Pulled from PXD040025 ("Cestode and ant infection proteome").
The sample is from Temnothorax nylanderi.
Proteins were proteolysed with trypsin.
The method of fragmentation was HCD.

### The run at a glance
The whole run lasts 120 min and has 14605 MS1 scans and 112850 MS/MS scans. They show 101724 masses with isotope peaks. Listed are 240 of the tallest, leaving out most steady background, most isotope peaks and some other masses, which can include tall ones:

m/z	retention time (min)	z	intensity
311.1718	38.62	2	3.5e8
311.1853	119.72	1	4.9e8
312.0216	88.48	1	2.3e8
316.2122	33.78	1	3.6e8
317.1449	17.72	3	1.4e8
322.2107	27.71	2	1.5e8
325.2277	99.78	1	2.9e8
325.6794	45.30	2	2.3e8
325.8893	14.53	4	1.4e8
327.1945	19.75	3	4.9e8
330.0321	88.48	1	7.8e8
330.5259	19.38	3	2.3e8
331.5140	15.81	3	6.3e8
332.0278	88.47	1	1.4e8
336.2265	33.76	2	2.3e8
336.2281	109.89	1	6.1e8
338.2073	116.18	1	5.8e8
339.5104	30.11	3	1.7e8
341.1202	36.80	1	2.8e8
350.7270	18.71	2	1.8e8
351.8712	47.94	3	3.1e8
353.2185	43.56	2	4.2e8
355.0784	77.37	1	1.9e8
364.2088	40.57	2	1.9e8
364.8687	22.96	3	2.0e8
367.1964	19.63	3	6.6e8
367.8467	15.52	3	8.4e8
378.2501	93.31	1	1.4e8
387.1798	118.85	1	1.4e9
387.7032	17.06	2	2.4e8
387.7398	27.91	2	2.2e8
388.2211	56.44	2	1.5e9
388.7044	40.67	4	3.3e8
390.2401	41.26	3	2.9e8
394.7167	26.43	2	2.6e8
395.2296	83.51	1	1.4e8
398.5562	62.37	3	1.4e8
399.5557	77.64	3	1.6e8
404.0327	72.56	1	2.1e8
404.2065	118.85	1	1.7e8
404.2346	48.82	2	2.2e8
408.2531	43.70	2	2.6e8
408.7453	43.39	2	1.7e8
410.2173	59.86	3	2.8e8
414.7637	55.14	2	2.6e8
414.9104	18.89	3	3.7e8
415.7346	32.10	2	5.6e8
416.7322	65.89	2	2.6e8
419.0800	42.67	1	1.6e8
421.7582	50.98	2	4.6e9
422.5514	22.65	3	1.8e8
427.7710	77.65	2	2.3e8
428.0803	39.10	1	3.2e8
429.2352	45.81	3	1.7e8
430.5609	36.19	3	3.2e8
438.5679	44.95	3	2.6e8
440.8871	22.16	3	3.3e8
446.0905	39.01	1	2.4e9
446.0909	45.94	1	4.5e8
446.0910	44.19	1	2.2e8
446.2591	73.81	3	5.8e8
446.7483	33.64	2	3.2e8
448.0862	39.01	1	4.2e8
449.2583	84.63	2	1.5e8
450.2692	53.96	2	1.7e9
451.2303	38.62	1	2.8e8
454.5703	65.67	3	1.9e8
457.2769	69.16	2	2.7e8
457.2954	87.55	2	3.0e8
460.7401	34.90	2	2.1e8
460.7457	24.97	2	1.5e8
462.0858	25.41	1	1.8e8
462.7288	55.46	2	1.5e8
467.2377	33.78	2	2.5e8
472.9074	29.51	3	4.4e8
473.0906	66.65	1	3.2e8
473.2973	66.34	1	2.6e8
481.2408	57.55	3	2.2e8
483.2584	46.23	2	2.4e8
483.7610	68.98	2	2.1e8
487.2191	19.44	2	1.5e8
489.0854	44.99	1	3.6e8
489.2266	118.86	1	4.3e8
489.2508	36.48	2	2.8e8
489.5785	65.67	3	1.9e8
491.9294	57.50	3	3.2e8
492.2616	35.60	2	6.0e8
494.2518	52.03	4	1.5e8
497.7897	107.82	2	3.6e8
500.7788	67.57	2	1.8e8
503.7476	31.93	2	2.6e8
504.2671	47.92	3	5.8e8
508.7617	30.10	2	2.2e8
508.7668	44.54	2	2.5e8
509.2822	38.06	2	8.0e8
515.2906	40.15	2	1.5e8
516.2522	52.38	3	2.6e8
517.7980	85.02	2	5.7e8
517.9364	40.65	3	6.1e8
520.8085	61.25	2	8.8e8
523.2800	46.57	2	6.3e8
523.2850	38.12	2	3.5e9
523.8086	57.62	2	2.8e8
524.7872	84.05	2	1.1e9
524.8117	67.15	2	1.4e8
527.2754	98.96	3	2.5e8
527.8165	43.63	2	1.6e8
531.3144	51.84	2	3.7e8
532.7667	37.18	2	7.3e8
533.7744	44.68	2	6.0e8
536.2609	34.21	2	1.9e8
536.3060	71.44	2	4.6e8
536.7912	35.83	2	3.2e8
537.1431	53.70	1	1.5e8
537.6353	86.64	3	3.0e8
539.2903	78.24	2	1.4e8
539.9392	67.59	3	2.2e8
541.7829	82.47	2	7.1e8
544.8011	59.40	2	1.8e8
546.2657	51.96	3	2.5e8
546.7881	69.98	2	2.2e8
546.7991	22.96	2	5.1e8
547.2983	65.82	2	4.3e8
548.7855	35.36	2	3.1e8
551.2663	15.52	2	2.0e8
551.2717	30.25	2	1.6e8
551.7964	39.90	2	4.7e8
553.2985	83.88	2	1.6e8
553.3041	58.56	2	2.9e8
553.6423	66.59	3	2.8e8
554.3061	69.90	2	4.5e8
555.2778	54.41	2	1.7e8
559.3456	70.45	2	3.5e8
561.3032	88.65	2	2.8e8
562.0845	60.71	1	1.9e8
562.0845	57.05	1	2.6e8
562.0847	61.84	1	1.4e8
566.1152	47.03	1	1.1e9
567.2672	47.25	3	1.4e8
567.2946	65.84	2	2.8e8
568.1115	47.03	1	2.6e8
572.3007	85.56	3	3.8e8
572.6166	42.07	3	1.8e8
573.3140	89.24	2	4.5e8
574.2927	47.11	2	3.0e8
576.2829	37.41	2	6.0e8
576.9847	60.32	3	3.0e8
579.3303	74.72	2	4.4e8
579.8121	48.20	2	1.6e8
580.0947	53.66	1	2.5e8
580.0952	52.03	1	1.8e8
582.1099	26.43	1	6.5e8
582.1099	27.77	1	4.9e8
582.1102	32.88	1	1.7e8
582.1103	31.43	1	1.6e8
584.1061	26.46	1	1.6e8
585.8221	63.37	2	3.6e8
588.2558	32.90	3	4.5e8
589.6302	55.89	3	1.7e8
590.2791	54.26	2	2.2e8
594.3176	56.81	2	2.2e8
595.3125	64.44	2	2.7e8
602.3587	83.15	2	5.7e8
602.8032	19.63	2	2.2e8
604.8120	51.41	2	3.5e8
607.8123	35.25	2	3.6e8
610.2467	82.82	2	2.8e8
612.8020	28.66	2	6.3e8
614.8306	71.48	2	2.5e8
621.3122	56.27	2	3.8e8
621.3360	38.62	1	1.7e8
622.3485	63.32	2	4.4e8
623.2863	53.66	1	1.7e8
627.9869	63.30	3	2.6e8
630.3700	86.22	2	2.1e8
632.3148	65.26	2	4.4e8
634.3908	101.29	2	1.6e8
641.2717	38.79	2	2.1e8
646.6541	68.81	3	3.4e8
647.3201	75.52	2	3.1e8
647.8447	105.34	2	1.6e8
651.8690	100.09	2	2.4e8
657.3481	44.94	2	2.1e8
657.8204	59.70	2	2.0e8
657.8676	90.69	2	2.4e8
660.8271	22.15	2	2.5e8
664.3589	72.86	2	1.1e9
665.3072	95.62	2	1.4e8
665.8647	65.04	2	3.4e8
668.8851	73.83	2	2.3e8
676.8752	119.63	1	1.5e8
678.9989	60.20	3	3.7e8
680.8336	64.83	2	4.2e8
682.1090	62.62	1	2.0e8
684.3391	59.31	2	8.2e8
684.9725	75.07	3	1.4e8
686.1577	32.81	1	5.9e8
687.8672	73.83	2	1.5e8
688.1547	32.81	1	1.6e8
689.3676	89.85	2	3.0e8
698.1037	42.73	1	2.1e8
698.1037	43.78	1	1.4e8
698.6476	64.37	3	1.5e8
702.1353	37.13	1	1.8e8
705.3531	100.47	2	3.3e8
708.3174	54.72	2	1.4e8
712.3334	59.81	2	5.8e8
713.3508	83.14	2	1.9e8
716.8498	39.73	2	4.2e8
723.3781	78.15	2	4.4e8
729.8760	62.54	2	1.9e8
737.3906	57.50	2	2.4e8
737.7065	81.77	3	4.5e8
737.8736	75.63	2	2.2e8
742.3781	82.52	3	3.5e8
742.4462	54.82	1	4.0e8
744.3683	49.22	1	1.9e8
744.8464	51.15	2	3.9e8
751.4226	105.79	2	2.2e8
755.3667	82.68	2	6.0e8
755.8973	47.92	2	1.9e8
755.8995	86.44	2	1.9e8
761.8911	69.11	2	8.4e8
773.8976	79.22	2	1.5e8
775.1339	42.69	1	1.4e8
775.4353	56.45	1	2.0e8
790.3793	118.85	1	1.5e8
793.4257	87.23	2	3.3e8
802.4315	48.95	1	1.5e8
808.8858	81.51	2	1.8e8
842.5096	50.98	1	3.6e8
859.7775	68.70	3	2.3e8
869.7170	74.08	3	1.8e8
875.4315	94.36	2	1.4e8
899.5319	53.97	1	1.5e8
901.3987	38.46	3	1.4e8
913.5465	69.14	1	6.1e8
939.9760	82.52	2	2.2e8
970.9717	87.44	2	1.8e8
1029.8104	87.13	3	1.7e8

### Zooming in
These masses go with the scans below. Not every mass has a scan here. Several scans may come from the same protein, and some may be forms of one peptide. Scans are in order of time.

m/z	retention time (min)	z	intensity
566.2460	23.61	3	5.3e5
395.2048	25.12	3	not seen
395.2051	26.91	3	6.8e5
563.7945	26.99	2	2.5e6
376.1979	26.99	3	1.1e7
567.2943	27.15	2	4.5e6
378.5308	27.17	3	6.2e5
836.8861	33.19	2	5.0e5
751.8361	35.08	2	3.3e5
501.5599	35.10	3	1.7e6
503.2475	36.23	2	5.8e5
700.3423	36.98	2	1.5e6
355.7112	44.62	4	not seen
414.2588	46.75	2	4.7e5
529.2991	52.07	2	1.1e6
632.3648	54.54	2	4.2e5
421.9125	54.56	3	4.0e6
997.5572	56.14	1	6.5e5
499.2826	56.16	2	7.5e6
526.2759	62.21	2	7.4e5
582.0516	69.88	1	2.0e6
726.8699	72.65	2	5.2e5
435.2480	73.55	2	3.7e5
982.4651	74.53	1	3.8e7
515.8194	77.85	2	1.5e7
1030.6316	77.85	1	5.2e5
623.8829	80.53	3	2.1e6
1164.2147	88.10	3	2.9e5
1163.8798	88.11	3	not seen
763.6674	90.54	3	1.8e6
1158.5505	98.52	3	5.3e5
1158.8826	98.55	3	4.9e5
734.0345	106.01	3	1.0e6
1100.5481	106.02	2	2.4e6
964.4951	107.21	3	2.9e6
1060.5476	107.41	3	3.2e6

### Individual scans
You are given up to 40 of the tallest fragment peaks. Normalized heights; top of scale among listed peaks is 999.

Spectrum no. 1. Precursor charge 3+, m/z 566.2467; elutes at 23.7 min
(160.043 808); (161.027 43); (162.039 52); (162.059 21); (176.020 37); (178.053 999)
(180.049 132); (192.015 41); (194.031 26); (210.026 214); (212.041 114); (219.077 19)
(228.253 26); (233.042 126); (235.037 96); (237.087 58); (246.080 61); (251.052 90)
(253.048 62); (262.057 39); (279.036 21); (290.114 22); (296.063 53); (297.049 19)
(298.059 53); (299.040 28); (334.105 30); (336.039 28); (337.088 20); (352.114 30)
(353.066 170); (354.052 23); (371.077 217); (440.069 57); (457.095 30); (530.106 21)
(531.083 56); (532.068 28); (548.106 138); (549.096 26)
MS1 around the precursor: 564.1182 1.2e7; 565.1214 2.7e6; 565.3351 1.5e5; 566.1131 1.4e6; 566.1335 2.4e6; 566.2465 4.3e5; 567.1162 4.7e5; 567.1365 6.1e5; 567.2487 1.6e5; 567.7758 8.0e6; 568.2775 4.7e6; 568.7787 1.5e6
Matched peaks: nothing assigned
Ranking: unidentified

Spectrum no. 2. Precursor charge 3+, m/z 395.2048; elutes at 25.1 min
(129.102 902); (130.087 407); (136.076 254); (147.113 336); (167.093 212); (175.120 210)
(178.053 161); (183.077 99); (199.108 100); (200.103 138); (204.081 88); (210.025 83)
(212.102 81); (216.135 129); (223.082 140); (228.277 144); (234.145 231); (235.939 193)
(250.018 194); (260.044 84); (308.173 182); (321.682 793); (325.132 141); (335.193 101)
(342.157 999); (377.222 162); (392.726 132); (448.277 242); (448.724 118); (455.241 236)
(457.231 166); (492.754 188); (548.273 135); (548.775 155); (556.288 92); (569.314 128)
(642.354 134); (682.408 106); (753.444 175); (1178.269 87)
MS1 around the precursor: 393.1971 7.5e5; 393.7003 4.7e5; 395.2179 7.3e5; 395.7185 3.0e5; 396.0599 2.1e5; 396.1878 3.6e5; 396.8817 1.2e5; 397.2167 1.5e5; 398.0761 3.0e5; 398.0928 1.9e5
Matched peaks: 175.120: y_1+, 492.754: y_8++, 753.444: y_6+, 457.231: y_7++, 377.222: y_6++, 548.775: y_9-NH3++ 13C, 200.103: b_2+, 548.273: y_9-NH3++, 569.314: y_4+, 448.724: y_7-NH3++, 682.408: y_5+, 183.077: b_2-NH3+
Ranking:
- AQAC[+57.0215]AIH[+57.0215]SIR - moderate, 70%
Source protein: GILT-like protein 1 (LOC112464403, A0A6J1QXS6, Temnothorax curvispinosus), if the peptide is right

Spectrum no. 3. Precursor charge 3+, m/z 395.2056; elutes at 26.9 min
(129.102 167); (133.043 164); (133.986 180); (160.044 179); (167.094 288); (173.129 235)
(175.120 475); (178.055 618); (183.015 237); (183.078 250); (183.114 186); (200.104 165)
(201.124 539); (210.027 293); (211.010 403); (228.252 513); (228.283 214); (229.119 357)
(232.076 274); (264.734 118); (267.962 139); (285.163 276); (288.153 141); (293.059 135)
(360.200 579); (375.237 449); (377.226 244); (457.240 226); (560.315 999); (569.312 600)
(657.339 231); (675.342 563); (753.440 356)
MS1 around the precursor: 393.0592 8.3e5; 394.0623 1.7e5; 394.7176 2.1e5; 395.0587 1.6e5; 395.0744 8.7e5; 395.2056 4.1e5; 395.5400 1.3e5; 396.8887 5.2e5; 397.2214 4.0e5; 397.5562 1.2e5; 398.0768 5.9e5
Matched peaks: 569.312: y_4+, 175.120: y_1+, 375.237: y_3+, 753.440: y_6+, 285.163: y_4++, 183.078: b_2-NH3+, 377.226: y_6++, 457.240: y_7++, 200.104: b_2+, 133.043: C(cam) immonium
Ranking:
- AQAC[+57.0215]AIH[+57.0215]SIR - high, 90%
Source protein: GILT-like protein 1 (LOC112464403, A0A6J1QXS6, Temnothorax curvispinosus)

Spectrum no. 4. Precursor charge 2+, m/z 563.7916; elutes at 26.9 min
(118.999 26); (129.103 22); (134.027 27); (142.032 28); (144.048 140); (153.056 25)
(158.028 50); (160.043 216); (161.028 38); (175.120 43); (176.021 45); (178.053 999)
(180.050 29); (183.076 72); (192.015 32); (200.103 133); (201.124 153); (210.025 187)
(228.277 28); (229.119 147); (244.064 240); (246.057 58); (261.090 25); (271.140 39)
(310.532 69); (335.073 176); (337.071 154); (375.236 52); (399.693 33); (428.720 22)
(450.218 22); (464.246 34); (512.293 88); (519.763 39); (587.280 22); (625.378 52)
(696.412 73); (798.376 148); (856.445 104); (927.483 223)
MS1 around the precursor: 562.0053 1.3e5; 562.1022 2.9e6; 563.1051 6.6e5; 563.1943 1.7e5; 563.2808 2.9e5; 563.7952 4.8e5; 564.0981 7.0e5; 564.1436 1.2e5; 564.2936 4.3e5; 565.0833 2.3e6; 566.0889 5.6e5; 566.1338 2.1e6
Against scan 3, the neutral mass is about 57.03 Da lighter. Shared peaks include scan 3's b_2+, y_1+ and y_3+. Moved by the same mass: that scan's y_4+ to 512.293, y_6+ to 696.412.
Matched peaks: 927.483: y_8+, 200.103: b_2+, 856.445: y_7+, 512.293: y_4+, 696.412: y_6+, 183.076: b_2-NH3+, 375.236: y_3+, 625.378: y_5+, 175.120: y_1+, 519.763: y_9-NH3++, 271.140: b_3+, 464.246: y_8++
Ranking:
- AQAC[+57.0215]AIHSIR - very high, 99%
Source protein: GILT-like protein 1 (LOC112464403, A0A6J1QXS6, Temnothorax curvispinosus)

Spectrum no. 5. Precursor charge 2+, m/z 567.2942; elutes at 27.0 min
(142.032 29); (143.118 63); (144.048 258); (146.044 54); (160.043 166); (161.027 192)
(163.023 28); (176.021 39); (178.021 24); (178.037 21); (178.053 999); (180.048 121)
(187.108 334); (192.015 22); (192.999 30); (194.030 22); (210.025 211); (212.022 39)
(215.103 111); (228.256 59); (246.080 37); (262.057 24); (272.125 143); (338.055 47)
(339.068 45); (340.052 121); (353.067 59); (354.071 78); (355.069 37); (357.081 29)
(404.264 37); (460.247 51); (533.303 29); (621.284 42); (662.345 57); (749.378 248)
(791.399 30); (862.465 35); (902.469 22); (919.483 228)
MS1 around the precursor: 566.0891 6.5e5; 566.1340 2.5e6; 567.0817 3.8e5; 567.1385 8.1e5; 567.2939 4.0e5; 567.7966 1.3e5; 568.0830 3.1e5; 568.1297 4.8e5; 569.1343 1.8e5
Matched peaks: 187.108: a_2+, 749.378: y_6+, 919.483: y_8+, 272.125: b_3+, 215.103: b_2+, 662.345: y_5+, 460.247: y_8++, 404.264: y_3+, 862.465: y_7+, 533.303: y_4+
Ranking:
- DVGLSEETRK - very high, 99%
Source protein: GILT-like protein 1 (LOC112464403, A0A6J1QXS6, Temnothorax curvispinosus)

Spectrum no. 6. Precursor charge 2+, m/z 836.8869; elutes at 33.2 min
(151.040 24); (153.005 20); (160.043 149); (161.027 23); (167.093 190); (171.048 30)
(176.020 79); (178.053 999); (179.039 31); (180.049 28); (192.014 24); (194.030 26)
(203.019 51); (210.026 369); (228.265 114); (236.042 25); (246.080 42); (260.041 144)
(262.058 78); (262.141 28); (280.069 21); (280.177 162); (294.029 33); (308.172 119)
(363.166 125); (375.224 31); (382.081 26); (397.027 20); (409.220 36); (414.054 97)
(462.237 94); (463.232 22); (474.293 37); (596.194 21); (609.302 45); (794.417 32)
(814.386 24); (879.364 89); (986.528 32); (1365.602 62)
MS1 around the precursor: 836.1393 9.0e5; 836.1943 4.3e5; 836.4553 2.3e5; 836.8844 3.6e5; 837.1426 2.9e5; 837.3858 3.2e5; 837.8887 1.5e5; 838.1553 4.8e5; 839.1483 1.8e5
Matched peaks: 167.093: a_1+, 280.177: a_2+, 308.172: b_2+, 462.237: b_4-H2O+, 879.364: y_8+, 1365.602: y_13+, 609.302: b_5+, 409.220: b_3+, 794.417: b_7+, 596.194: y_5+
Ranking:
- [+57.0215]-HLTAEGKPSVC[+57.0215]SSEN - very low, 30%
- H[+57.0215]LTAEGKPSVC[+57.0215]SSEN - very low, 10%
Source protein: GILT-like protein 1 (LOC112464403, A0A6J1QXS6, Temnothorax curvispinosus), if the peptide is right

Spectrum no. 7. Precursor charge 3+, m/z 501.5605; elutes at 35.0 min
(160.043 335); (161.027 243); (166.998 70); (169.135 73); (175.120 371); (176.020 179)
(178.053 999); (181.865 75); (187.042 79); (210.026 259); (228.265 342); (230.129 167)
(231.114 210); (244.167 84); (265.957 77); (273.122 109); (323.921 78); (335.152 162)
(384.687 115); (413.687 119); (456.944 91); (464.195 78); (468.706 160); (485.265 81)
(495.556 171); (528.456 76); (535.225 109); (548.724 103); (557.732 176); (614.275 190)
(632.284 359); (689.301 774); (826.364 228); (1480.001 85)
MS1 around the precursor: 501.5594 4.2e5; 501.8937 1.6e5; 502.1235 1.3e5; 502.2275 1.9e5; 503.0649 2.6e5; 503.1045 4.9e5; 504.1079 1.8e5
Matched peaks: 689.301: y_6+, 175.120: y_1+, 632.284: y_5+, 826.364: y_7+, 614.275: y_10++, 557.732: y_9++, 495.556: precursor-H2O+++, 335.152: y_2+, 468.706: y_8-H2O++, 413.687: y_7++, 535.225: y_4+, 548.724: y_9-H2O++, 464.195: y_3+
Ranking:
- QFLC[+57.0215]QHGPAEC[+57.0215]R - very high, 99%
Source protein: GILT-like protein 1 (LOC112464403, A0A6J1QXS6, Temnothorax curvispinosus)

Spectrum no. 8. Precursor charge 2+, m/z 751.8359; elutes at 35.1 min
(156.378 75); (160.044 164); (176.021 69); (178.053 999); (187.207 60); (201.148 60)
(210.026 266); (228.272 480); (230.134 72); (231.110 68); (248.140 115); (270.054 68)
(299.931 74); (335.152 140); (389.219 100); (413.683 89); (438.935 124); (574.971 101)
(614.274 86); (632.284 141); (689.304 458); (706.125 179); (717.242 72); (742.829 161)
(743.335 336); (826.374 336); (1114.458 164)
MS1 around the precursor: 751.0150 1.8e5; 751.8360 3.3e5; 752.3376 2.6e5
The same neutral mass as scan 7, in a different charge state and at about the same time. Shared peaks include that scan's y_2+, y_5+, y_6+, y_7+, y_7++ and y_10++.
Matched peaks: 689.304: y_6+, 743.335: precursor-NH3++, 826.374: y_7+, 1114.458: y_9+, 742.829: precursor-H2O++, 632.284: y_5+, 335.152: y_2+, 248.140: a_2+, 389.219: b_3+, 413.683: y_7++, 614.274: y_10++
Ranking:
- QFLC[+57.0215]QHGPAEC[+57.0215]R - very high, 99%
Source protein: GILT-like protein 1 (LOC112464403, A0A6J1QXS6, Temnothorax curvispinosus)

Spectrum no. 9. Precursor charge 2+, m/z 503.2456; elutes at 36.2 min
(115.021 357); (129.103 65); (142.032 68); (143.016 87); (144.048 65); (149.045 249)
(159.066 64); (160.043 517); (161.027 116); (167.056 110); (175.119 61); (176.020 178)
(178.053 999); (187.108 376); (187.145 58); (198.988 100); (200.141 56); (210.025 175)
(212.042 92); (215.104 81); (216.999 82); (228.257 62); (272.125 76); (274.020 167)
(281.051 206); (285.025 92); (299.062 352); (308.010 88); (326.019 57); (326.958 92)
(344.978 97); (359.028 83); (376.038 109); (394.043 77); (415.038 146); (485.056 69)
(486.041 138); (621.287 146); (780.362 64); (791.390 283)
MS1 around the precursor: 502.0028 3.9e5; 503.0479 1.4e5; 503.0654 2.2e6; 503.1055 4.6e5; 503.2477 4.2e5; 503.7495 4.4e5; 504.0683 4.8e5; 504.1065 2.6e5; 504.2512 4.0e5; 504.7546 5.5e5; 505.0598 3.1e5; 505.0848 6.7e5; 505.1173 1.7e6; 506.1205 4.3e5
Compared with scan 5, this peptide measures about 128.10 Da lighter. Recurring here: that scan's b_2+ and b_3+. Shifted by that mass: that scan's y_6+ to 621.287 (y_5+ here), y_8+ to 791.390 (y_7+ here).
Matched peaks: 187.108: a_2+, 791.390: y_7+, 621.287: y_5+, 215.104: b_2+, 272.125: b_3+, 175.119: y_1+
Ranking:
- DVGLSEETR - very high, 98%
Source protein: GILT-like protein 1 (LOC112464403, A0A6J1QXS6, Temnothorax curvispinosus)

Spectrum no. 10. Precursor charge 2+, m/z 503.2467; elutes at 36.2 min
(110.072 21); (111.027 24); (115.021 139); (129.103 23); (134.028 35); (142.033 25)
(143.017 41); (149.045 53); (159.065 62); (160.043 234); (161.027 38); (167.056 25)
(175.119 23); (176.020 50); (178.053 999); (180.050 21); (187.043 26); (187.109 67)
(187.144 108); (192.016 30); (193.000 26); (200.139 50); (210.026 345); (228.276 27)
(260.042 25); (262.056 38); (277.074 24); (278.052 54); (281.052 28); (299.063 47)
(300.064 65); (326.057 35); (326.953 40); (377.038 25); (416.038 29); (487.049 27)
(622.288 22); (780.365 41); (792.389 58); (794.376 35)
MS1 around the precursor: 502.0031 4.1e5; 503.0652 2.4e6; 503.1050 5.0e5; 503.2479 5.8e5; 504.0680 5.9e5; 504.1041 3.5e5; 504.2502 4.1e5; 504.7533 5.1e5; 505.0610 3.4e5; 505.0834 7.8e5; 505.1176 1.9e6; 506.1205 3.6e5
Matched peaks: 187.109: a_2+, 175.119: y_1+
Ranking:
- DVGLSEETR - low, 60%
Source protein: GILT-like protein 1 (LOC112464403, A0A6J1QXS6, Temnothorax curvispinosus), if the peptide is right

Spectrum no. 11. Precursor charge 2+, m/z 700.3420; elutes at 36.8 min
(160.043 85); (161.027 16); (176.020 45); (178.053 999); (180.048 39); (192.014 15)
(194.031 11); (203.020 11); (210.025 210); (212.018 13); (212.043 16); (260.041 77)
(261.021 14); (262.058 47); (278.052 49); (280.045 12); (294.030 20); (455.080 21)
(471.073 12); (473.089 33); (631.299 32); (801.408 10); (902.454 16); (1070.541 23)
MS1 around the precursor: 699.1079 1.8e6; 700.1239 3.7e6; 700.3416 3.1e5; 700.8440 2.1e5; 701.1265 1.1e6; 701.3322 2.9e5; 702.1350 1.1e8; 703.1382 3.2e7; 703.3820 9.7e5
Matched peaks: 631.299: y_5+, 1070.541: y_10+, 902.454: y_8+, 801.408: y_7+
Ranking:
- SAGNPATAVPQC[+57.0215]AR - high, 85%
Source protein: GILT-like protein 1 (LOC112464403, A0A6J1QXS6, Temnothorax curvispinosus)

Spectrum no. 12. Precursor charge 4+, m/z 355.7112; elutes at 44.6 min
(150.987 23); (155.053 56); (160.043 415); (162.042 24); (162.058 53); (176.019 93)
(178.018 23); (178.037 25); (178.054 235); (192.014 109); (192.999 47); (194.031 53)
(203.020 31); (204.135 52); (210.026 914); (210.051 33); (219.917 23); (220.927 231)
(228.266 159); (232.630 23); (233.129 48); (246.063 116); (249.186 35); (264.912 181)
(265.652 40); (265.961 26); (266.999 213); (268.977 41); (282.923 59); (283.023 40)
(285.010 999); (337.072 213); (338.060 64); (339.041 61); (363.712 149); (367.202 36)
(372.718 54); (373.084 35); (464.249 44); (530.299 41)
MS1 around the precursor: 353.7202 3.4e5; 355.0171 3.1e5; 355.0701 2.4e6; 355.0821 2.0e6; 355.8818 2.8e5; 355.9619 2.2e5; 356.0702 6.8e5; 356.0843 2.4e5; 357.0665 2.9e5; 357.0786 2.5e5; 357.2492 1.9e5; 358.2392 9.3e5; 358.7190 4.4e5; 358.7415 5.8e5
Matched peaks: 363.712: b_6-H2O++, 372.718: b_6++, 204.135: y_2+, 464.249: y_4+, 530.299: b_4+, 265.652: b_4++, 367.202: y_3+, 232.630: y_4++
Ranking:
- RHVHITLVPYGK - moderate, 65%
Source protein: GILT-like protein 1 (LOC112464403, A0A6J1QXS6, Temnothorax curvispinosus), if the peptide is right

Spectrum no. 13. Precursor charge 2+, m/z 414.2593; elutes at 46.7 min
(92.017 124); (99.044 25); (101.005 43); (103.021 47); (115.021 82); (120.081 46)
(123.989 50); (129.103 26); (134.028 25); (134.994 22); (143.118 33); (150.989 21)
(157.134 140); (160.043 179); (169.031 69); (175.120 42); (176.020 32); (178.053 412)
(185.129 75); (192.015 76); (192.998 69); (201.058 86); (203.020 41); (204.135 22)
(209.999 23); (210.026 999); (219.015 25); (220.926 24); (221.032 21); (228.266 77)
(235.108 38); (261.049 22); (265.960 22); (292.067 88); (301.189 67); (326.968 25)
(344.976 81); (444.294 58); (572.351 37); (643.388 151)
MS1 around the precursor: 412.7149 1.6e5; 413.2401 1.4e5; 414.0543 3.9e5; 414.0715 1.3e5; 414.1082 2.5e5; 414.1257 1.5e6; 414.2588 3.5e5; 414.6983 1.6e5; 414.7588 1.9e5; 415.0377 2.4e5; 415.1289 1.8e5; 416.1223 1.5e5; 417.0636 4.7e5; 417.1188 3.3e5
Matched peaks: 643.388: y_6+, 157.134: a_2+, 185.129: b_2+, 444.294: y_4+, 175.120: y_1+, 572.351: y_5+
Ranking:
- ALAQGLVR - high, 90%
Source protein: Phosphoglycerate kinase (DBV15_04091, A0A4S2KC87, Temnothorax longispinosus)

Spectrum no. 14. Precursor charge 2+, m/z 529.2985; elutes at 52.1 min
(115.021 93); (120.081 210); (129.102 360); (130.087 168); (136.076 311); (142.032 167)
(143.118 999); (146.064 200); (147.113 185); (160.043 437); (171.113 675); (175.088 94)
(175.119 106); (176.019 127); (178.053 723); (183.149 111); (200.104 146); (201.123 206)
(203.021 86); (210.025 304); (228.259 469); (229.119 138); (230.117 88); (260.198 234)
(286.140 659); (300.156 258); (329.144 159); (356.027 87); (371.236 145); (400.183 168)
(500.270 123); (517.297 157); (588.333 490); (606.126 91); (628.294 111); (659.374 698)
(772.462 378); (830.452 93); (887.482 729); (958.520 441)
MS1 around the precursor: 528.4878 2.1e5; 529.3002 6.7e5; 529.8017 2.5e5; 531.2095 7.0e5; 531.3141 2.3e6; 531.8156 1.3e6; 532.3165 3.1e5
Matched peaks: 143.118: a_2+, 887.482: y_8+, 659.374: y_6+, 171.113: b_2+, 286.140: b_3+, 588.333: y_5+, 958.520: y_9+, 772.462: y_7+, 129.102: y_1-H2O+, 300.156: ADL internal, 260.198: y_2+, 201.123: DL-CO internal, 147.113: y_1+, 130.087: y_1-NH3+, 400.183: AAQE internal, 329.144: AQE internal, 517.297: y_4+, 200.104: AQ internal, 371.236: y_3-H2O+, 229.119: DL internal, 500.270: y_4-NH3+
Ranking:
- VADLAAQELK - very high, 99%
Source protein: Phosphoglycerate kinase (DBV15_04091, A0A4S2KC87, Temnothorax longispinosus)

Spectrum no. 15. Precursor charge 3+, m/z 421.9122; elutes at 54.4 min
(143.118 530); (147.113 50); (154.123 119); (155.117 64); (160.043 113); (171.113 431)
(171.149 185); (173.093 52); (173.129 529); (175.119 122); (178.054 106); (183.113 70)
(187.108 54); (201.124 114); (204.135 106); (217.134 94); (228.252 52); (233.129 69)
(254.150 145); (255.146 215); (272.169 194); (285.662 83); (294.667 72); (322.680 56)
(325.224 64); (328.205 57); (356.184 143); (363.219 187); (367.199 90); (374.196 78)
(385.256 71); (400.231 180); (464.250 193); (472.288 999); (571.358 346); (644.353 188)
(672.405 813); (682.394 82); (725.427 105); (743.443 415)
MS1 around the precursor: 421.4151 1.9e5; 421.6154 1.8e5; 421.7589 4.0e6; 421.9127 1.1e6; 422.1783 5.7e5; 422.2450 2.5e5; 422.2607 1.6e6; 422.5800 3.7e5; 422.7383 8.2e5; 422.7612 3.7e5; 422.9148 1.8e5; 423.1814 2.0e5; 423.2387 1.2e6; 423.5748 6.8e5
Matched peaks: 464.250: y_4+, 356.184: b_3-H2O+, 204.135: y_2+, 367.199: y_3+, 285.662: b_5-H2O++, 374.196: b_3+, 294.667: b_5++, 187.108: y_2-NH3+, 147.113: y_1+
Ranking:
- HVHITLVPYGK - high, 90%
Source protein: GILT-like protein 1 (LOC112464403, A0A6J1QXS6, Temnothorax curvispinosus)
Another precursor seems to contribute: VATVSLPR/2 at m/z 421.76, with 171.113: b_2+, 175.119: y_1+, 385.256: y_3+, 472.288: y_4+, 571.358: y_5+, 672.405: y_6+, 743.443: y_7+

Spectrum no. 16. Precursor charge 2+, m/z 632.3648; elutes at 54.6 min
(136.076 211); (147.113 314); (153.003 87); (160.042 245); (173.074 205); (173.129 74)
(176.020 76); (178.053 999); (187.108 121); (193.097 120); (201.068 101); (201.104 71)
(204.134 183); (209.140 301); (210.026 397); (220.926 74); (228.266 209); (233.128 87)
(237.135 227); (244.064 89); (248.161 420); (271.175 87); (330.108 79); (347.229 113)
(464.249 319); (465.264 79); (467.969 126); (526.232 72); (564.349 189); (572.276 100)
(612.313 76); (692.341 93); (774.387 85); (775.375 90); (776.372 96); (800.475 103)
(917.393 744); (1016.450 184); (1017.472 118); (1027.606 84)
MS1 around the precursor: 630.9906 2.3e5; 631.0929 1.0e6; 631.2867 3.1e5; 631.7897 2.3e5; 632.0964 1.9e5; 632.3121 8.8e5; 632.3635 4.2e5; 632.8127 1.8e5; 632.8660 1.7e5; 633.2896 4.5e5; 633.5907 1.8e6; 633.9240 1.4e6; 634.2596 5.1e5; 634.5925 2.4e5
The same neutral mass as scan 15, at another charge and at about the same time. The peaks in common include scan 15's y_1+, y_2+ and y_4+.
Matched peaks: 464.249: y_4+, 147.113: y_1+, 209.140: a_2+, 237.135: b_2+, 136.076: Y immonium, 204.134: y_2+, 187.108: y_2-NH3+, 800.475: b_7+, 1027.606: y_9+
Ranking:
- HVHITLVPYGK - high, 90%
Source protein: GILT-like protein 1 (LOC112464403, A0A6J1QXS6, Temnothorax curvispinosus)

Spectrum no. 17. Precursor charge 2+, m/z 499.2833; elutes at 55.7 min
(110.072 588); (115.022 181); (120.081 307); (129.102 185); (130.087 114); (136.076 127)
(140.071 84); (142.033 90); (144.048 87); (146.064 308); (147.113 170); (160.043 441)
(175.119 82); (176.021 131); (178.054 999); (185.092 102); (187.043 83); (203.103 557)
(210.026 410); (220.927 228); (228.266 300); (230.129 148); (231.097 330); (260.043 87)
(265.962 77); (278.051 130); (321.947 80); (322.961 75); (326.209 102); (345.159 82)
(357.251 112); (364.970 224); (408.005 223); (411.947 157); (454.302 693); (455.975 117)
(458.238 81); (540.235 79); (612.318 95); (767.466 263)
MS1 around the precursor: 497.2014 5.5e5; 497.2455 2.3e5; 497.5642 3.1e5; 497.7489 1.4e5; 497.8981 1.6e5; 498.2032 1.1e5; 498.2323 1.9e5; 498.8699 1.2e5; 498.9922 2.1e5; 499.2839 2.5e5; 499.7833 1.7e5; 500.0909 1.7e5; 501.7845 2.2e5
Matched peaks: 454.302: y_4+, 203.103: a_2+, 231.097: b_2+, 767.466: y_7+, 129.102: y_1-H2O+, 147.113: y_1+, 130.087: y_1-NH3+, 357.251: y_3+
Ranking:
- TEALEPPLK - high, 95%
Source protein: GILT-like protein 1 (LOC112464403, A0A6J1QXS6, Temnothorax curvispinosus)

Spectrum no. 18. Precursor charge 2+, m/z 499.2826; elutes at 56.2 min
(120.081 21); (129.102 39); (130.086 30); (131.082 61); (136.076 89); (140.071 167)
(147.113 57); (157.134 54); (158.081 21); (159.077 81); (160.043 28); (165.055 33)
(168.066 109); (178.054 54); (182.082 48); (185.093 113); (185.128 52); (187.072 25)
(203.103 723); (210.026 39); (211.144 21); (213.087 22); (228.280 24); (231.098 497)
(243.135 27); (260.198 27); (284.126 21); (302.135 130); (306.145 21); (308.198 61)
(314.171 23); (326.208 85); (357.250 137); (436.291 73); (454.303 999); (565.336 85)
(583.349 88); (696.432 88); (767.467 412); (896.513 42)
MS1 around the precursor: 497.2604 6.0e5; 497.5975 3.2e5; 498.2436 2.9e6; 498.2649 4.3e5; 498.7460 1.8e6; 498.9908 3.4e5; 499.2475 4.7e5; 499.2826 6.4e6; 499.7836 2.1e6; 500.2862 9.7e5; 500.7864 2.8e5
The same precursor as scan 17. Shared peaks include scan 17's b_2+, y_1+, y_3+, y_4+ and y_7+.
Matched peaks: 454.303: y_4+, 203.103: a_2+, 231.098: b_2+, 767.467: y_7+, 357.250: y_3+, 302.135: b_3+, 583.349: y_5+, 696.432: y_6+, 565.336: y_5-H2O+, 436.291: y_4-H2O+, 308.198: PPL internal, 147.113: y_1+, 157.134: AL-CO internal, 185.128: AL internal, 896.513: y_8+, 129.102: y_1-H2O+, 130.086: y_1-NH3+, 260.198: y_2+, 243.135: LE internal, 314.171: EAL internal, 213.087: b_2-H2O+, 284.126: b_3-H2O+, 211.144: PL internal
Ranking:
- TEALEPPLK - very high, 99%
Source protein: GILT-like protein 1 (LOC112464403, A0A6J1QXS6, Temnothorax curvispinosus)

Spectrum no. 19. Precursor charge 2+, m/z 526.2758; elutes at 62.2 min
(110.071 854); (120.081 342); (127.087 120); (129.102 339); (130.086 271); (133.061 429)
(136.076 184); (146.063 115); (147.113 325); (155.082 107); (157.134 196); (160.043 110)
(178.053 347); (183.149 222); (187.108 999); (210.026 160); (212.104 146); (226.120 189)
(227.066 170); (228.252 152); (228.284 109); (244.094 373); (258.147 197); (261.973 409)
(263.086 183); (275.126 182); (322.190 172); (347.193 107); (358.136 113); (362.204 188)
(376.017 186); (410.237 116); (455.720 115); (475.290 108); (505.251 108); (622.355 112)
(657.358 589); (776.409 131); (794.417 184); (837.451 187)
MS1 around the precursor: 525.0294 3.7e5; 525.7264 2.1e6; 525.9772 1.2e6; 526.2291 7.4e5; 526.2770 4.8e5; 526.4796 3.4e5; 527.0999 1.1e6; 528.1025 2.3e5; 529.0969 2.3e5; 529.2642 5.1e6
Matched peaks: 187.108: a_2+, 120.081: F immonium, 129.102: y_1-H2O+, 147.113: y_1+, 130.086: y_1-NH3+, 258.147: y_2-NH3+, 362.204: y_3+, 837.451: y_7+, 622.355: y_5+, 475.290: y_4+
Ranking:
- DVNTFLSQK - high, 90%
Source protein: Phosphoglycerate kinase (DBV15_04091, A0A4S2KC87, Temnothorax longispinosus)

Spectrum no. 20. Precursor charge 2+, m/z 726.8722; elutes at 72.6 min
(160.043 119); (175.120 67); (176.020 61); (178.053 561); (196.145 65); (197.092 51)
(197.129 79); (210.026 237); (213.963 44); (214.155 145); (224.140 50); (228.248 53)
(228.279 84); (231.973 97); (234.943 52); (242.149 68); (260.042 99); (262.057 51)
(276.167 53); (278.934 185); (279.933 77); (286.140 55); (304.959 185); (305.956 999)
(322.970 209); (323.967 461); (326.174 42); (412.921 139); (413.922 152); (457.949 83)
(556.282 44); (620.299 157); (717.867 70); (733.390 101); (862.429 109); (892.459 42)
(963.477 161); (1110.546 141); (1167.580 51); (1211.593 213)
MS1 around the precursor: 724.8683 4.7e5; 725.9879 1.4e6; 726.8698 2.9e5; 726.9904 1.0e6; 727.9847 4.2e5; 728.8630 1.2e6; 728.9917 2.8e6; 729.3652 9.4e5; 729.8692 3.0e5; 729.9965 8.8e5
Matched peaks: 1211.593: y_10+, 963.477: y_8+, 620.299: y_5+, 214.155: a_2+, 1110.546: y_9+, 862.429: y_7+, 733.390: y_6+, 717.867: precursor-H2O++, 242.149: b_2+, 175.120: y_1+, 276.167: y_2+, 224.140: b_2-H2O+, 326.174: b_3-NH3+
Ranking:
- QLTFTEISQETR - very high, 99%
Source protein: Phosphoglycerate kinase (DBV15_04091, A0A4S2KC87, Temnothorax longispinosus)

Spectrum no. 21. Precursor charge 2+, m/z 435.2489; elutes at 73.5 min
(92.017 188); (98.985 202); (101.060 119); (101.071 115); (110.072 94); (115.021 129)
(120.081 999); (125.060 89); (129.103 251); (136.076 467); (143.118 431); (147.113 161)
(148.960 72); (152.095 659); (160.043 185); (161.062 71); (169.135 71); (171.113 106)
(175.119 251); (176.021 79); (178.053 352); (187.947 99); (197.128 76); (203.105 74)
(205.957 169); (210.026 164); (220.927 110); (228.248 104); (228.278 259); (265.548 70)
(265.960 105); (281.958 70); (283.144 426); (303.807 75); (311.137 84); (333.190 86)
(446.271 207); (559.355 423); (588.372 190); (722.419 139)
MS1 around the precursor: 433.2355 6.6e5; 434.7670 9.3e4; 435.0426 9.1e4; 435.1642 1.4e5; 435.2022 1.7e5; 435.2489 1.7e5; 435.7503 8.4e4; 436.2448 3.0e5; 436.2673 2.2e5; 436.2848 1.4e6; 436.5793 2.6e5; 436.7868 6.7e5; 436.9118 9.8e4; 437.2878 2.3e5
Matched peaks: 120.081: F immonium, 136.076: Y immonium, 283.144: a_2+, 559.355: y_5+, 175.119: y_1+, 446.271: y_4+, 722.419: y_6+, 333.190: y_3+, 311.137: b_2+
Ranking:
- FYLLASR - very high, 98%
Source protein: Phosphoglycerate kinase (DBV15_04091, A0A4S2KC87, Temnothorax longispinosus)

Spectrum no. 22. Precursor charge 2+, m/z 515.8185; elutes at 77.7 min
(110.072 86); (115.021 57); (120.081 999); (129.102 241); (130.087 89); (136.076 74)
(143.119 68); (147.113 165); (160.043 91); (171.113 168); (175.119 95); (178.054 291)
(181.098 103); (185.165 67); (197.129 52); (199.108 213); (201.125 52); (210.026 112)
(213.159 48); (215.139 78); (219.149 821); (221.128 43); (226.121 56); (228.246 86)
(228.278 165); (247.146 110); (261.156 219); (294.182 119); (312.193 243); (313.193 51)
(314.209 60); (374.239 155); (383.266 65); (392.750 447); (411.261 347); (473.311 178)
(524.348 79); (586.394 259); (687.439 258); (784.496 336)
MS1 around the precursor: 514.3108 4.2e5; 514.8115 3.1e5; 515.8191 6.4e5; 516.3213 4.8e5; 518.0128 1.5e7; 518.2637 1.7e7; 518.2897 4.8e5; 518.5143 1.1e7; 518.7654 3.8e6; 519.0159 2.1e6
Matched peaks: 120.081: F immonium, 219.149: a_2+, 392.750: y_7++, 411.261: VPTI internal, 784.496: y_7+, 586.394: y_5+, 687.439: y_6+, 312.193: PTI internal, 129.102: y_1-H2O+, 261.156: y_2+, 199.108: PT internal, 473.311: y_4+, 171.113: PT-CO internal, 147.113: y_1+, 374.239: y_3+, 294.182: PTI-H2O internal, 247.146: b_2+, 181.098: PT-H2O internal, 130.087: y_1-NH3+, 524.348: PTIVI internal, 215.139: TI internal, 185.165: IV-CO internal, 314.209: TIV internal, 197.129: VP internal, 213.159: IV internal
Ranking:
- FVPTIVINK - very high, 99%
Source protein: GILT-like protein 1 (LOC112464403, A0A6J1QXS6, Temnothorax curvispinosus)

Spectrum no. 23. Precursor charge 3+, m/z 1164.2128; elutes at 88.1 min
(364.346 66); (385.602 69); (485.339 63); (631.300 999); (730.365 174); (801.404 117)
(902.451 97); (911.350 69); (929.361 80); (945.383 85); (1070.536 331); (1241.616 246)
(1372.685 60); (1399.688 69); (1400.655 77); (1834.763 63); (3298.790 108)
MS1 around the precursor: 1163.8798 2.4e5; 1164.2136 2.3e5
Matched peaks: 631.300: y_5+, 1070.536: y_10+, 1241.616: y_12+, 730.365: y_6+, 801.404: y_7+, 902.451: y_8+, 945.383: b_9+, 1400.655: y_27++, 1399.688: y_14+, 1834.763: y_18+
Ranking:
- SSEAAENQQPLTVSLVGC[+57.0215]AM[+15.9949]SAGNPATAVPQC[+57.0215]AR isolated at M+2 - moderate, 80%
- SSEAAEN[+0.9840]QQPLTVSLVGC[+57.0215]AM[+15.9949]SAGNPATAVPQC[+57.0215]AR isolated at M+1 - very low, 5%
Source protein: GILT-like protein 1 (LOC112464403, A0A6J1QXS6, Temnothorax curvispinosus)

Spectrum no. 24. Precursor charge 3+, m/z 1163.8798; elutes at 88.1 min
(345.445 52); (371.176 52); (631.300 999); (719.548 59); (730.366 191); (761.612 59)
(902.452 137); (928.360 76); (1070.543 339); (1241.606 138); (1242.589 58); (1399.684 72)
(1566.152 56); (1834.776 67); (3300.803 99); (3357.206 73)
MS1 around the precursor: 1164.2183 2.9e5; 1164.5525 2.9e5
Matched peaks: 631.300: y_5+, 1070.543: y_10+, 730.366: y_6+, 1241.606: y_12+, 902.452: y_8+, 928.360: b_9-NH3+, 1399.684: y_14+
Ranking:
- SSEAAENQQPLTVSLVGC[+57.0215]AM[+15.9949]SAGNPATAVPQC[+57.0215]AR isolated at M+1 - low, 50%
Source protein: GILT-like protein 1 (LOC112464403, A0A6J1QXS6, Temnothorax curvispinosus), if the peptide is right

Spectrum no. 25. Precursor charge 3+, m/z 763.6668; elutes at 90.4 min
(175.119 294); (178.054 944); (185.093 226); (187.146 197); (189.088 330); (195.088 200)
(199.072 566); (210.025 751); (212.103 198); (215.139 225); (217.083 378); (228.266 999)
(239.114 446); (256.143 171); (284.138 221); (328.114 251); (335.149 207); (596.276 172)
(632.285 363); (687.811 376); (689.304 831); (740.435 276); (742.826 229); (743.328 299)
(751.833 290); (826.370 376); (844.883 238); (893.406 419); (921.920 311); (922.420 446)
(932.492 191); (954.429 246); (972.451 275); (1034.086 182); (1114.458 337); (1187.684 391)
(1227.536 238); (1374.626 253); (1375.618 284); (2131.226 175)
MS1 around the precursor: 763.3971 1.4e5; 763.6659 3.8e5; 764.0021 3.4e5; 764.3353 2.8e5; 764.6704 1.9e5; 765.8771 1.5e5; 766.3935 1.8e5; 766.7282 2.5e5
Against scan 7, the neutral mass is about 786.32 Da heavier. Recurring here: that scan's y_1+, y_2+, y_5+, y_6+ and y_7+.
Matched peaks: 689.304: y_6+, 199.072: b_2-H2O+, 922.420: y_15++ 13C, 893.406: y_14++, 217.083: b_2+, 687.811: y_11++, 826.370: y_7+, 632.285: y_5+, 1114.458: y_9+, 189.088: a_2+, 921.920: y_15++, 743.328: y_12-NH3++, 175.119: y_1+, 751.833: y_12++, 1375.618: y_11+ 13C, 972.451: y_16++, 1374.626: y_11+, 328.114: b_3-H2O+, 954.429: y_8+, 1227.536: y_10+, 844.883: y_13++, 742.826: y_12-H2O++, 284.138: PW internal, 335.149: y_2+, 195.088: HG internal
Ranking:
- DTETGPWQFLC[+57.0215]QHGPAEC[+57.0215]R - very high, 99%
Source protein: GILT-like protein 1 (LOC112464403, A0A6J1QXS6, Temnothorax curvispinosus)

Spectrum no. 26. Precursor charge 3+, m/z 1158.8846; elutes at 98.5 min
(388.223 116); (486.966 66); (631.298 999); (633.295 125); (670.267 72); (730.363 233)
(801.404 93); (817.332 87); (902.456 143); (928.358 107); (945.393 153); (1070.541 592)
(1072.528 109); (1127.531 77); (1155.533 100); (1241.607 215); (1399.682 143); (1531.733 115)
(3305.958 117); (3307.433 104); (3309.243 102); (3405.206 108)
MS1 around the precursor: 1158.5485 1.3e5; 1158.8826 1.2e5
Matched peaks: 631.298: y_5+, 1070.541: y_10+, 730.363: y_6+, 1241.607: y_12+, 945.393: b_9+, 902.456: y_8+, 1399.682: y_14+, 928.358: b_9-NH3+, 1155.533: b_11+, 801.404: y_7+, 817.332: b_8+, 1127.531: a_11+
Ranking:
- SSEAAENQQPLTVSLVGC[+57.0215]AMSAGNPATAVPQC[+57.0215]AR isolated at M+2 - high, 90%
Source protein: GILT-like protein 1 (LOC112464403, A0A6J1QXS6, Temnothorax curvispinosus)

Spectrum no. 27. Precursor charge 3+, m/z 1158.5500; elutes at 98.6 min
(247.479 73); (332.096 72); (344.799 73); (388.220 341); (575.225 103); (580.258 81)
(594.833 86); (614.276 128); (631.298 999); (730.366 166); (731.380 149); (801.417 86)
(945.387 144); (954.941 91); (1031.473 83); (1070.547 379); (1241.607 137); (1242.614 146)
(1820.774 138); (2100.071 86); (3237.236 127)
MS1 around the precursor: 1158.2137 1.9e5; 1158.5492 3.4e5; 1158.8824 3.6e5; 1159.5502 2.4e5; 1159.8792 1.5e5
Matched peaks: 631.298: y_5+, 1070.547: y_10+, 730.366: y_6+, 1242.614: y_12+ 13C, 945.387: b_9+, 1241.607: y_12+, 614.276: y_5-NH3+, 575.225: b_6+, 801.417: y_7+
Ranking:
- SSEAAENQQPLTVSLVGC[+57.0215]AMSAGNPATAVPQC[+57.0215]AR isolated at M+1 - low, 60%
Source protein: GILT-like protein 1 (LOC112464403, A0A6J1QXS6, Temnothorax curvispinosus), if the peptide is right

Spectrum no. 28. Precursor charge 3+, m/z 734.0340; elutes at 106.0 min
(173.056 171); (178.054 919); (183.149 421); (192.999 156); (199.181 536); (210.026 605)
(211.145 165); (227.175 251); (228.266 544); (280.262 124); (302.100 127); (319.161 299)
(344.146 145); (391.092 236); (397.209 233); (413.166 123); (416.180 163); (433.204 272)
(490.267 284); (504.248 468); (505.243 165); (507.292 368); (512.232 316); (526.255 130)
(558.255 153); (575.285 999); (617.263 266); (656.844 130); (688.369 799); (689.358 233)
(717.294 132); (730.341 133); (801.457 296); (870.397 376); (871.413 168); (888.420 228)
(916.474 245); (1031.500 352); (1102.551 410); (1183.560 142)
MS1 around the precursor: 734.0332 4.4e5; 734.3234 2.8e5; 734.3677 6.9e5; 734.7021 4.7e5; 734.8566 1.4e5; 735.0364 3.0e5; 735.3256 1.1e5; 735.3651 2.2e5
Matched peaks: 575.285: y_6+, 688.369: y_7+, 199.181: a_2+, 504.248: y_5+, 183.149: PL-CO internal, 1102.551: y_11+, 870.397: b_8-H2O+, 1031.500: y_10+, 319.161: y_3+, 801.457: y_8+, 433.204: y_4+, 617.263: b_5+, 227.175: b_2+, 916.474: y_9+, 391.092: DDC[+57.0215] internal, 397.209: PLAD internal, 888.420: b_8+, 173.056: GN[+0.9840] internal, 211.145: PL internal, 416.180: y_4-NH3+, 558.255: y_6-NH3+, 344.146: IDD internal, 730.341: b_6+, 656.844: y_13++, 302.100: ADD internal
Ranking:
- LIDDC[+57.0215]IASPLADDLLAANGN[+0.9840]K - high, 90%
- LIDDC[+57.0215]IASPLADDLLAAN[+0.9840]GNK - very low, 5%
Source protein: GILT-like protein 1 (LOC112464403, A0A6J1QXS6, Temnothorax curvispinosus)

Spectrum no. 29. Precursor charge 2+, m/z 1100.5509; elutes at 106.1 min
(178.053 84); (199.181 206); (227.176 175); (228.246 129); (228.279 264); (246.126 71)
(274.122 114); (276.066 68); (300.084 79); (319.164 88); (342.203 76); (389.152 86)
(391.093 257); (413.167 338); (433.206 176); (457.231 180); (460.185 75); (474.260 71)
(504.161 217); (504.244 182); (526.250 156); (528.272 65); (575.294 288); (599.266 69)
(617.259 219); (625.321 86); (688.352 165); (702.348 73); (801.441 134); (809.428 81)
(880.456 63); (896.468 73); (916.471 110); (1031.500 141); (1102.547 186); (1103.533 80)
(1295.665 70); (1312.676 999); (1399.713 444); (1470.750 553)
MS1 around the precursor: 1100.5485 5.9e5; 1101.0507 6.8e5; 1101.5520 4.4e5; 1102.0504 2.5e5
Same neutral mass as scan 28, at another charge and at about the same time. Shared peaks include scan 28's b_5+, y_3+, y_4+, y_5+, y_8+, y_9+, y_10+ and y_11+.
Matched peaks: 1312.676: y_13+, 1470.750: y_15+, 1399.713: y_14+, 391.093: DDC[+57.0215] internal, 617.259: b_5+, 199.181: a_2+, 1102.547: y_11+, 504.244: y_5+, 457.231: b_4+, 433.206: y_4+, 227.176: b_2+, 688.352: y_7+, 1031.500: y_10+, 801.441: y_8+, 274.122: C[+57.0215]I internal, 916.471: y_9+, 319.164: y_3+, 389.152: DC[+57.0215]I internal, 625.321: PLADDL internal, 342.203: b_3+, 460.185: DC[+57.0215]IA internal, 246.126: C[+57.0215]I-CO internal, 1295.665: y_13-NH3+, 276.066: DC[+57.0215] internal
Ranking:
- LIDDC[+57.0215]IASPLADDLLAANGN[+0.9840]K - high, 85%
- LIDDC[+57.0215]IASPLADDLLAAN[+0.9840]GNK - very low, 10%
Source protein: GILT-like protein 1 (LOC112464403, A0A6J1QXS6, Temnothorax curvispinosus)

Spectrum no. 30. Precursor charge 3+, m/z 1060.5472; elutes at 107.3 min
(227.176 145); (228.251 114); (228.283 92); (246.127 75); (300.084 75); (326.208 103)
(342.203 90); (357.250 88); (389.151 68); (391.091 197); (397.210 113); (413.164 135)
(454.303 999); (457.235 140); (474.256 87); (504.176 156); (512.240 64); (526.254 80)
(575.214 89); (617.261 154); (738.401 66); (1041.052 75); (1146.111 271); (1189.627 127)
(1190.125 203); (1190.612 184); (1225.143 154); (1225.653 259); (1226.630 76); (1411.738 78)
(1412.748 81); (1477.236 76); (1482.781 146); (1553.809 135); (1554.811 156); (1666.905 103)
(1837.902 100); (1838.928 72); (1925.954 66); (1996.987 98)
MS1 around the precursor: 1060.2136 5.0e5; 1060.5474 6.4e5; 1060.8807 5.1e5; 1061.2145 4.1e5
Matched peaks: 454.303: y_4+, 1146.111: y_22++, 1225.653: y_24++ 13C, 1190.125: y_23++ 13C, 391.091: DDC[+57.0215] internal, 1554.811: y_15+ 13C, 504.176: IDDC[+57.0215] internal, 617.261: b_5+, 1225.143: y_24++, 1482.781: y_14+, 227.176: b_2+, 457.235: b_4+, 1553.809: y_15+, 1189.627: y_23++, 397.210: PLAD internal, 1666.905: y_16+, 342.203: b_3+, 357.250: y_3+, 1412.748: y_13+ 13C, 1411.738: y_13+, 1041.052: y_20++, 389.151: DC[+57.0215]I internal
Ranking:
- LIDDC[+57.0215]IASPLADDLLAAN[+0.9840]GNKTEALEPPLK isolated at M+1 - moderate, 75%
- LIDDC[+57.0215]IASPLADDLLAANGN[+0.9840]KTEALEPPLK isolated at M+1 - very low, 15%
Source protein: GILT-like protein 1 (LOC112464403, A0A6J1QXS6, Temnothorax curvispinosus)

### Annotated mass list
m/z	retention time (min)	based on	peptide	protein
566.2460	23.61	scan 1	unassigned	-
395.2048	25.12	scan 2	AQAC[+57.0215]AIH[+57.0215]SIR (uncertain)	GILT-like protein 1 (A0A6J1QXS6), if the peptide is right
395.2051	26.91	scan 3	AQAC[+57.0215]AIH[+57.0215]SIR	GILT-like protein 1 (A0A6J1QXS6)
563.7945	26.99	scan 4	AQAC[+57.0215]AIHSIR	GILT-like protein 1 (A0A6J1QXS6)
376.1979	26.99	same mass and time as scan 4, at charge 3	AQAC[+57.0215]AIHSIR	GILT-like protein 1 (A0A6J1QXS6)
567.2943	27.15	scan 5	DVGLSEETRK	GILT-like protein 1 (A0A6J1QXS6)
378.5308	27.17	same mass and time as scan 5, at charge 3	DVGLSEETRK	GILT-like protein 1 (A0A6J1QXS6)
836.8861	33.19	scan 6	[+57.0215]-HLTAEGKPSVC[+57.0215]SSEN (only a guess)	GILT-like protein 1 (A0A6J1QXS6), if the peptide is right
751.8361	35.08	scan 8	QFLC[+57.0215]QHGPAEC[+57.0215]R	GILT-like protein 1 (A0A6J1QXS6)
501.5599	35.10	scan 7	QFLC[+57.0215]QHGPAEC[+57.0215]R	GILT-like protein 1 (A0A6J1QXS6)
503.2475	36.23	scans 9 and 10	DVGLSEETR	GILT-like protein 1 (A0A6J1QXS6)
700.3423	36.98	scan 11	SAGNPATAVPQC[+57.0215]AR	GILT-like protein 1 (A0A6J1QXS6)
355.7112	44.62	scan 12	RHVHITLVPYGK (uncertain)	GILT-like protein 1 (A0A6J1QXS6), if the peptide is right
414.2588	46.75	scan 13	ALAQGLVR	Phosphoglycerate kinase (A0A4S2KC87)
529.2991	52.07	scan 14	VADLAAQELK	Phosphoglycerate kinase (A0A4S2KC87)
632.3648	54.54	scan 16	HVHITLVPYGK	GILT-like protein 1 (A0A6J1QXS6)
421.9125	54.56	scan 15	HVHITLVPYGK	GILT-like protein 1 (A0A6J1QXS6)
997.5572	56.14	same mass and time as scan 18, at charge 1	TEALEPPLK	GILT-like protein 1 (A0A6J1QXS6)
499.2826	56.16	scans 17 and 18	TEALEPPLK	GILT-like protein 1 (A0A6J1QXS6)
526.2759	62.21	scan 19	DVNTFLSQK	Phosphoglycerate kinase (A0A4S2KC87)
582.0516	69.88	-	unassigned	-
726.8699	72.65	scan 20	QLTFTEISQETR	Phosphoglycerate kinase (A0A4S2KC87)
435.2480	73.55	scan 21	FYLLASR	Phosphoglycerate kinase (A0A4S2KC87)
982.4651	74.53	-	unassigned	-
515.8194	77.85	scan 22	FVPTIVINK	GILT-like protein 1 (A0A6J1QXS6)
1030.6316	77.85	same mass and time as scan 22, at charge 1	FVPTIVINK	GILT-like protein 1 (A0A6J1QXS6)
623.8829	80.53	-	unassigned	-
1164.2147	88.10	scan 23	SSEAAENQQPLTVSLVGC[+57.0215]AM[+15.9949]SAGNPATAVPQC[+57.0215]AR isolated at M+2 (uncertain)	GILT-like protein 1 (A0A6J1QXS6)
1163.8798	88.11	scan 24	SSEAAENQQPLTVSLVGC[+57.0215]AM[+15.9949]SAGNPATAVPQC[+57.0215]AR isolated at M+1 (uncertain)	GILT-like protein 1 (A0A6J1QXS6), if the peptide is right
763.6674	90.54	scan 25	DTETGPWQFLC[+57.0215]QHGPAEC[+57.0215]R	GILT-like protein 1 (A0A6J1QXS6)
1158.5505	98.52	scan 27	SSEAAENQQPLTVSLVGC[+57.0215]AMSAGNPATAVPQC[+57.0215]AR isolated at M+1 (uncertain)	GILT-like protein 1 (A0A6J1QXS6), if the peptide is right
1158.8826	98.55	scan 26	SSEAAENQQPLTVSLVGC[+57.0215]AMSAGNPATAVPQC[+57.0215]AR isolated at M+2	GILT-like protein 1 (A0A6J1QXS6)
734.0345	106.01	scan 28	LIDDC[+57.0215]IASPLADDLLAANGN[+0.9840]K (site uncertain)	GILT-like protein 1 (A0A6J1QXS6)
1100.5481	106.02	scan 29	LIDDC[+57.0215]IASPLADDLLAANGN[+0.9840]K (site uncertain)	GILT-like protein 1 (A0A6J1QXS6)
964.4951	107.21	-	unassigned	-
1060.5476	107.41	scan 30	LIDDC[+57.0215]IASPLADDLLAAN[+0.9840]GNKTEALEPPLK isolated at M+1 (uncertain)	GILT-like protein 1 (A0A6J1QXS6)

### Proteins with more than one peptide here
- Scans 3, 4, 5, 7, 8, 9, 11, 15, 16, 17, 18, 22, 23, 25, 26, 28, 29 and 30: 12 peptides of GILT-like protein 1 (LOC112464403, A0A6J1QXS6, Temnothorax curvispinosus). These scans cover residues 71-81, 87-105 and 109-201 of its 236 residues. Scans 2, 6, 10, 12, 24 and 27 may belong here too.
- Scans 13, 14, 19, 20 and 21: 5 peptides of Phosphoglycerate kinase (DBV15_04091, A0A4S2KC87, Temnothorax longispinosus). These scans cover residues 571-579, 725-731, 828-837, 860-871 and 884-891 of its 947 residues.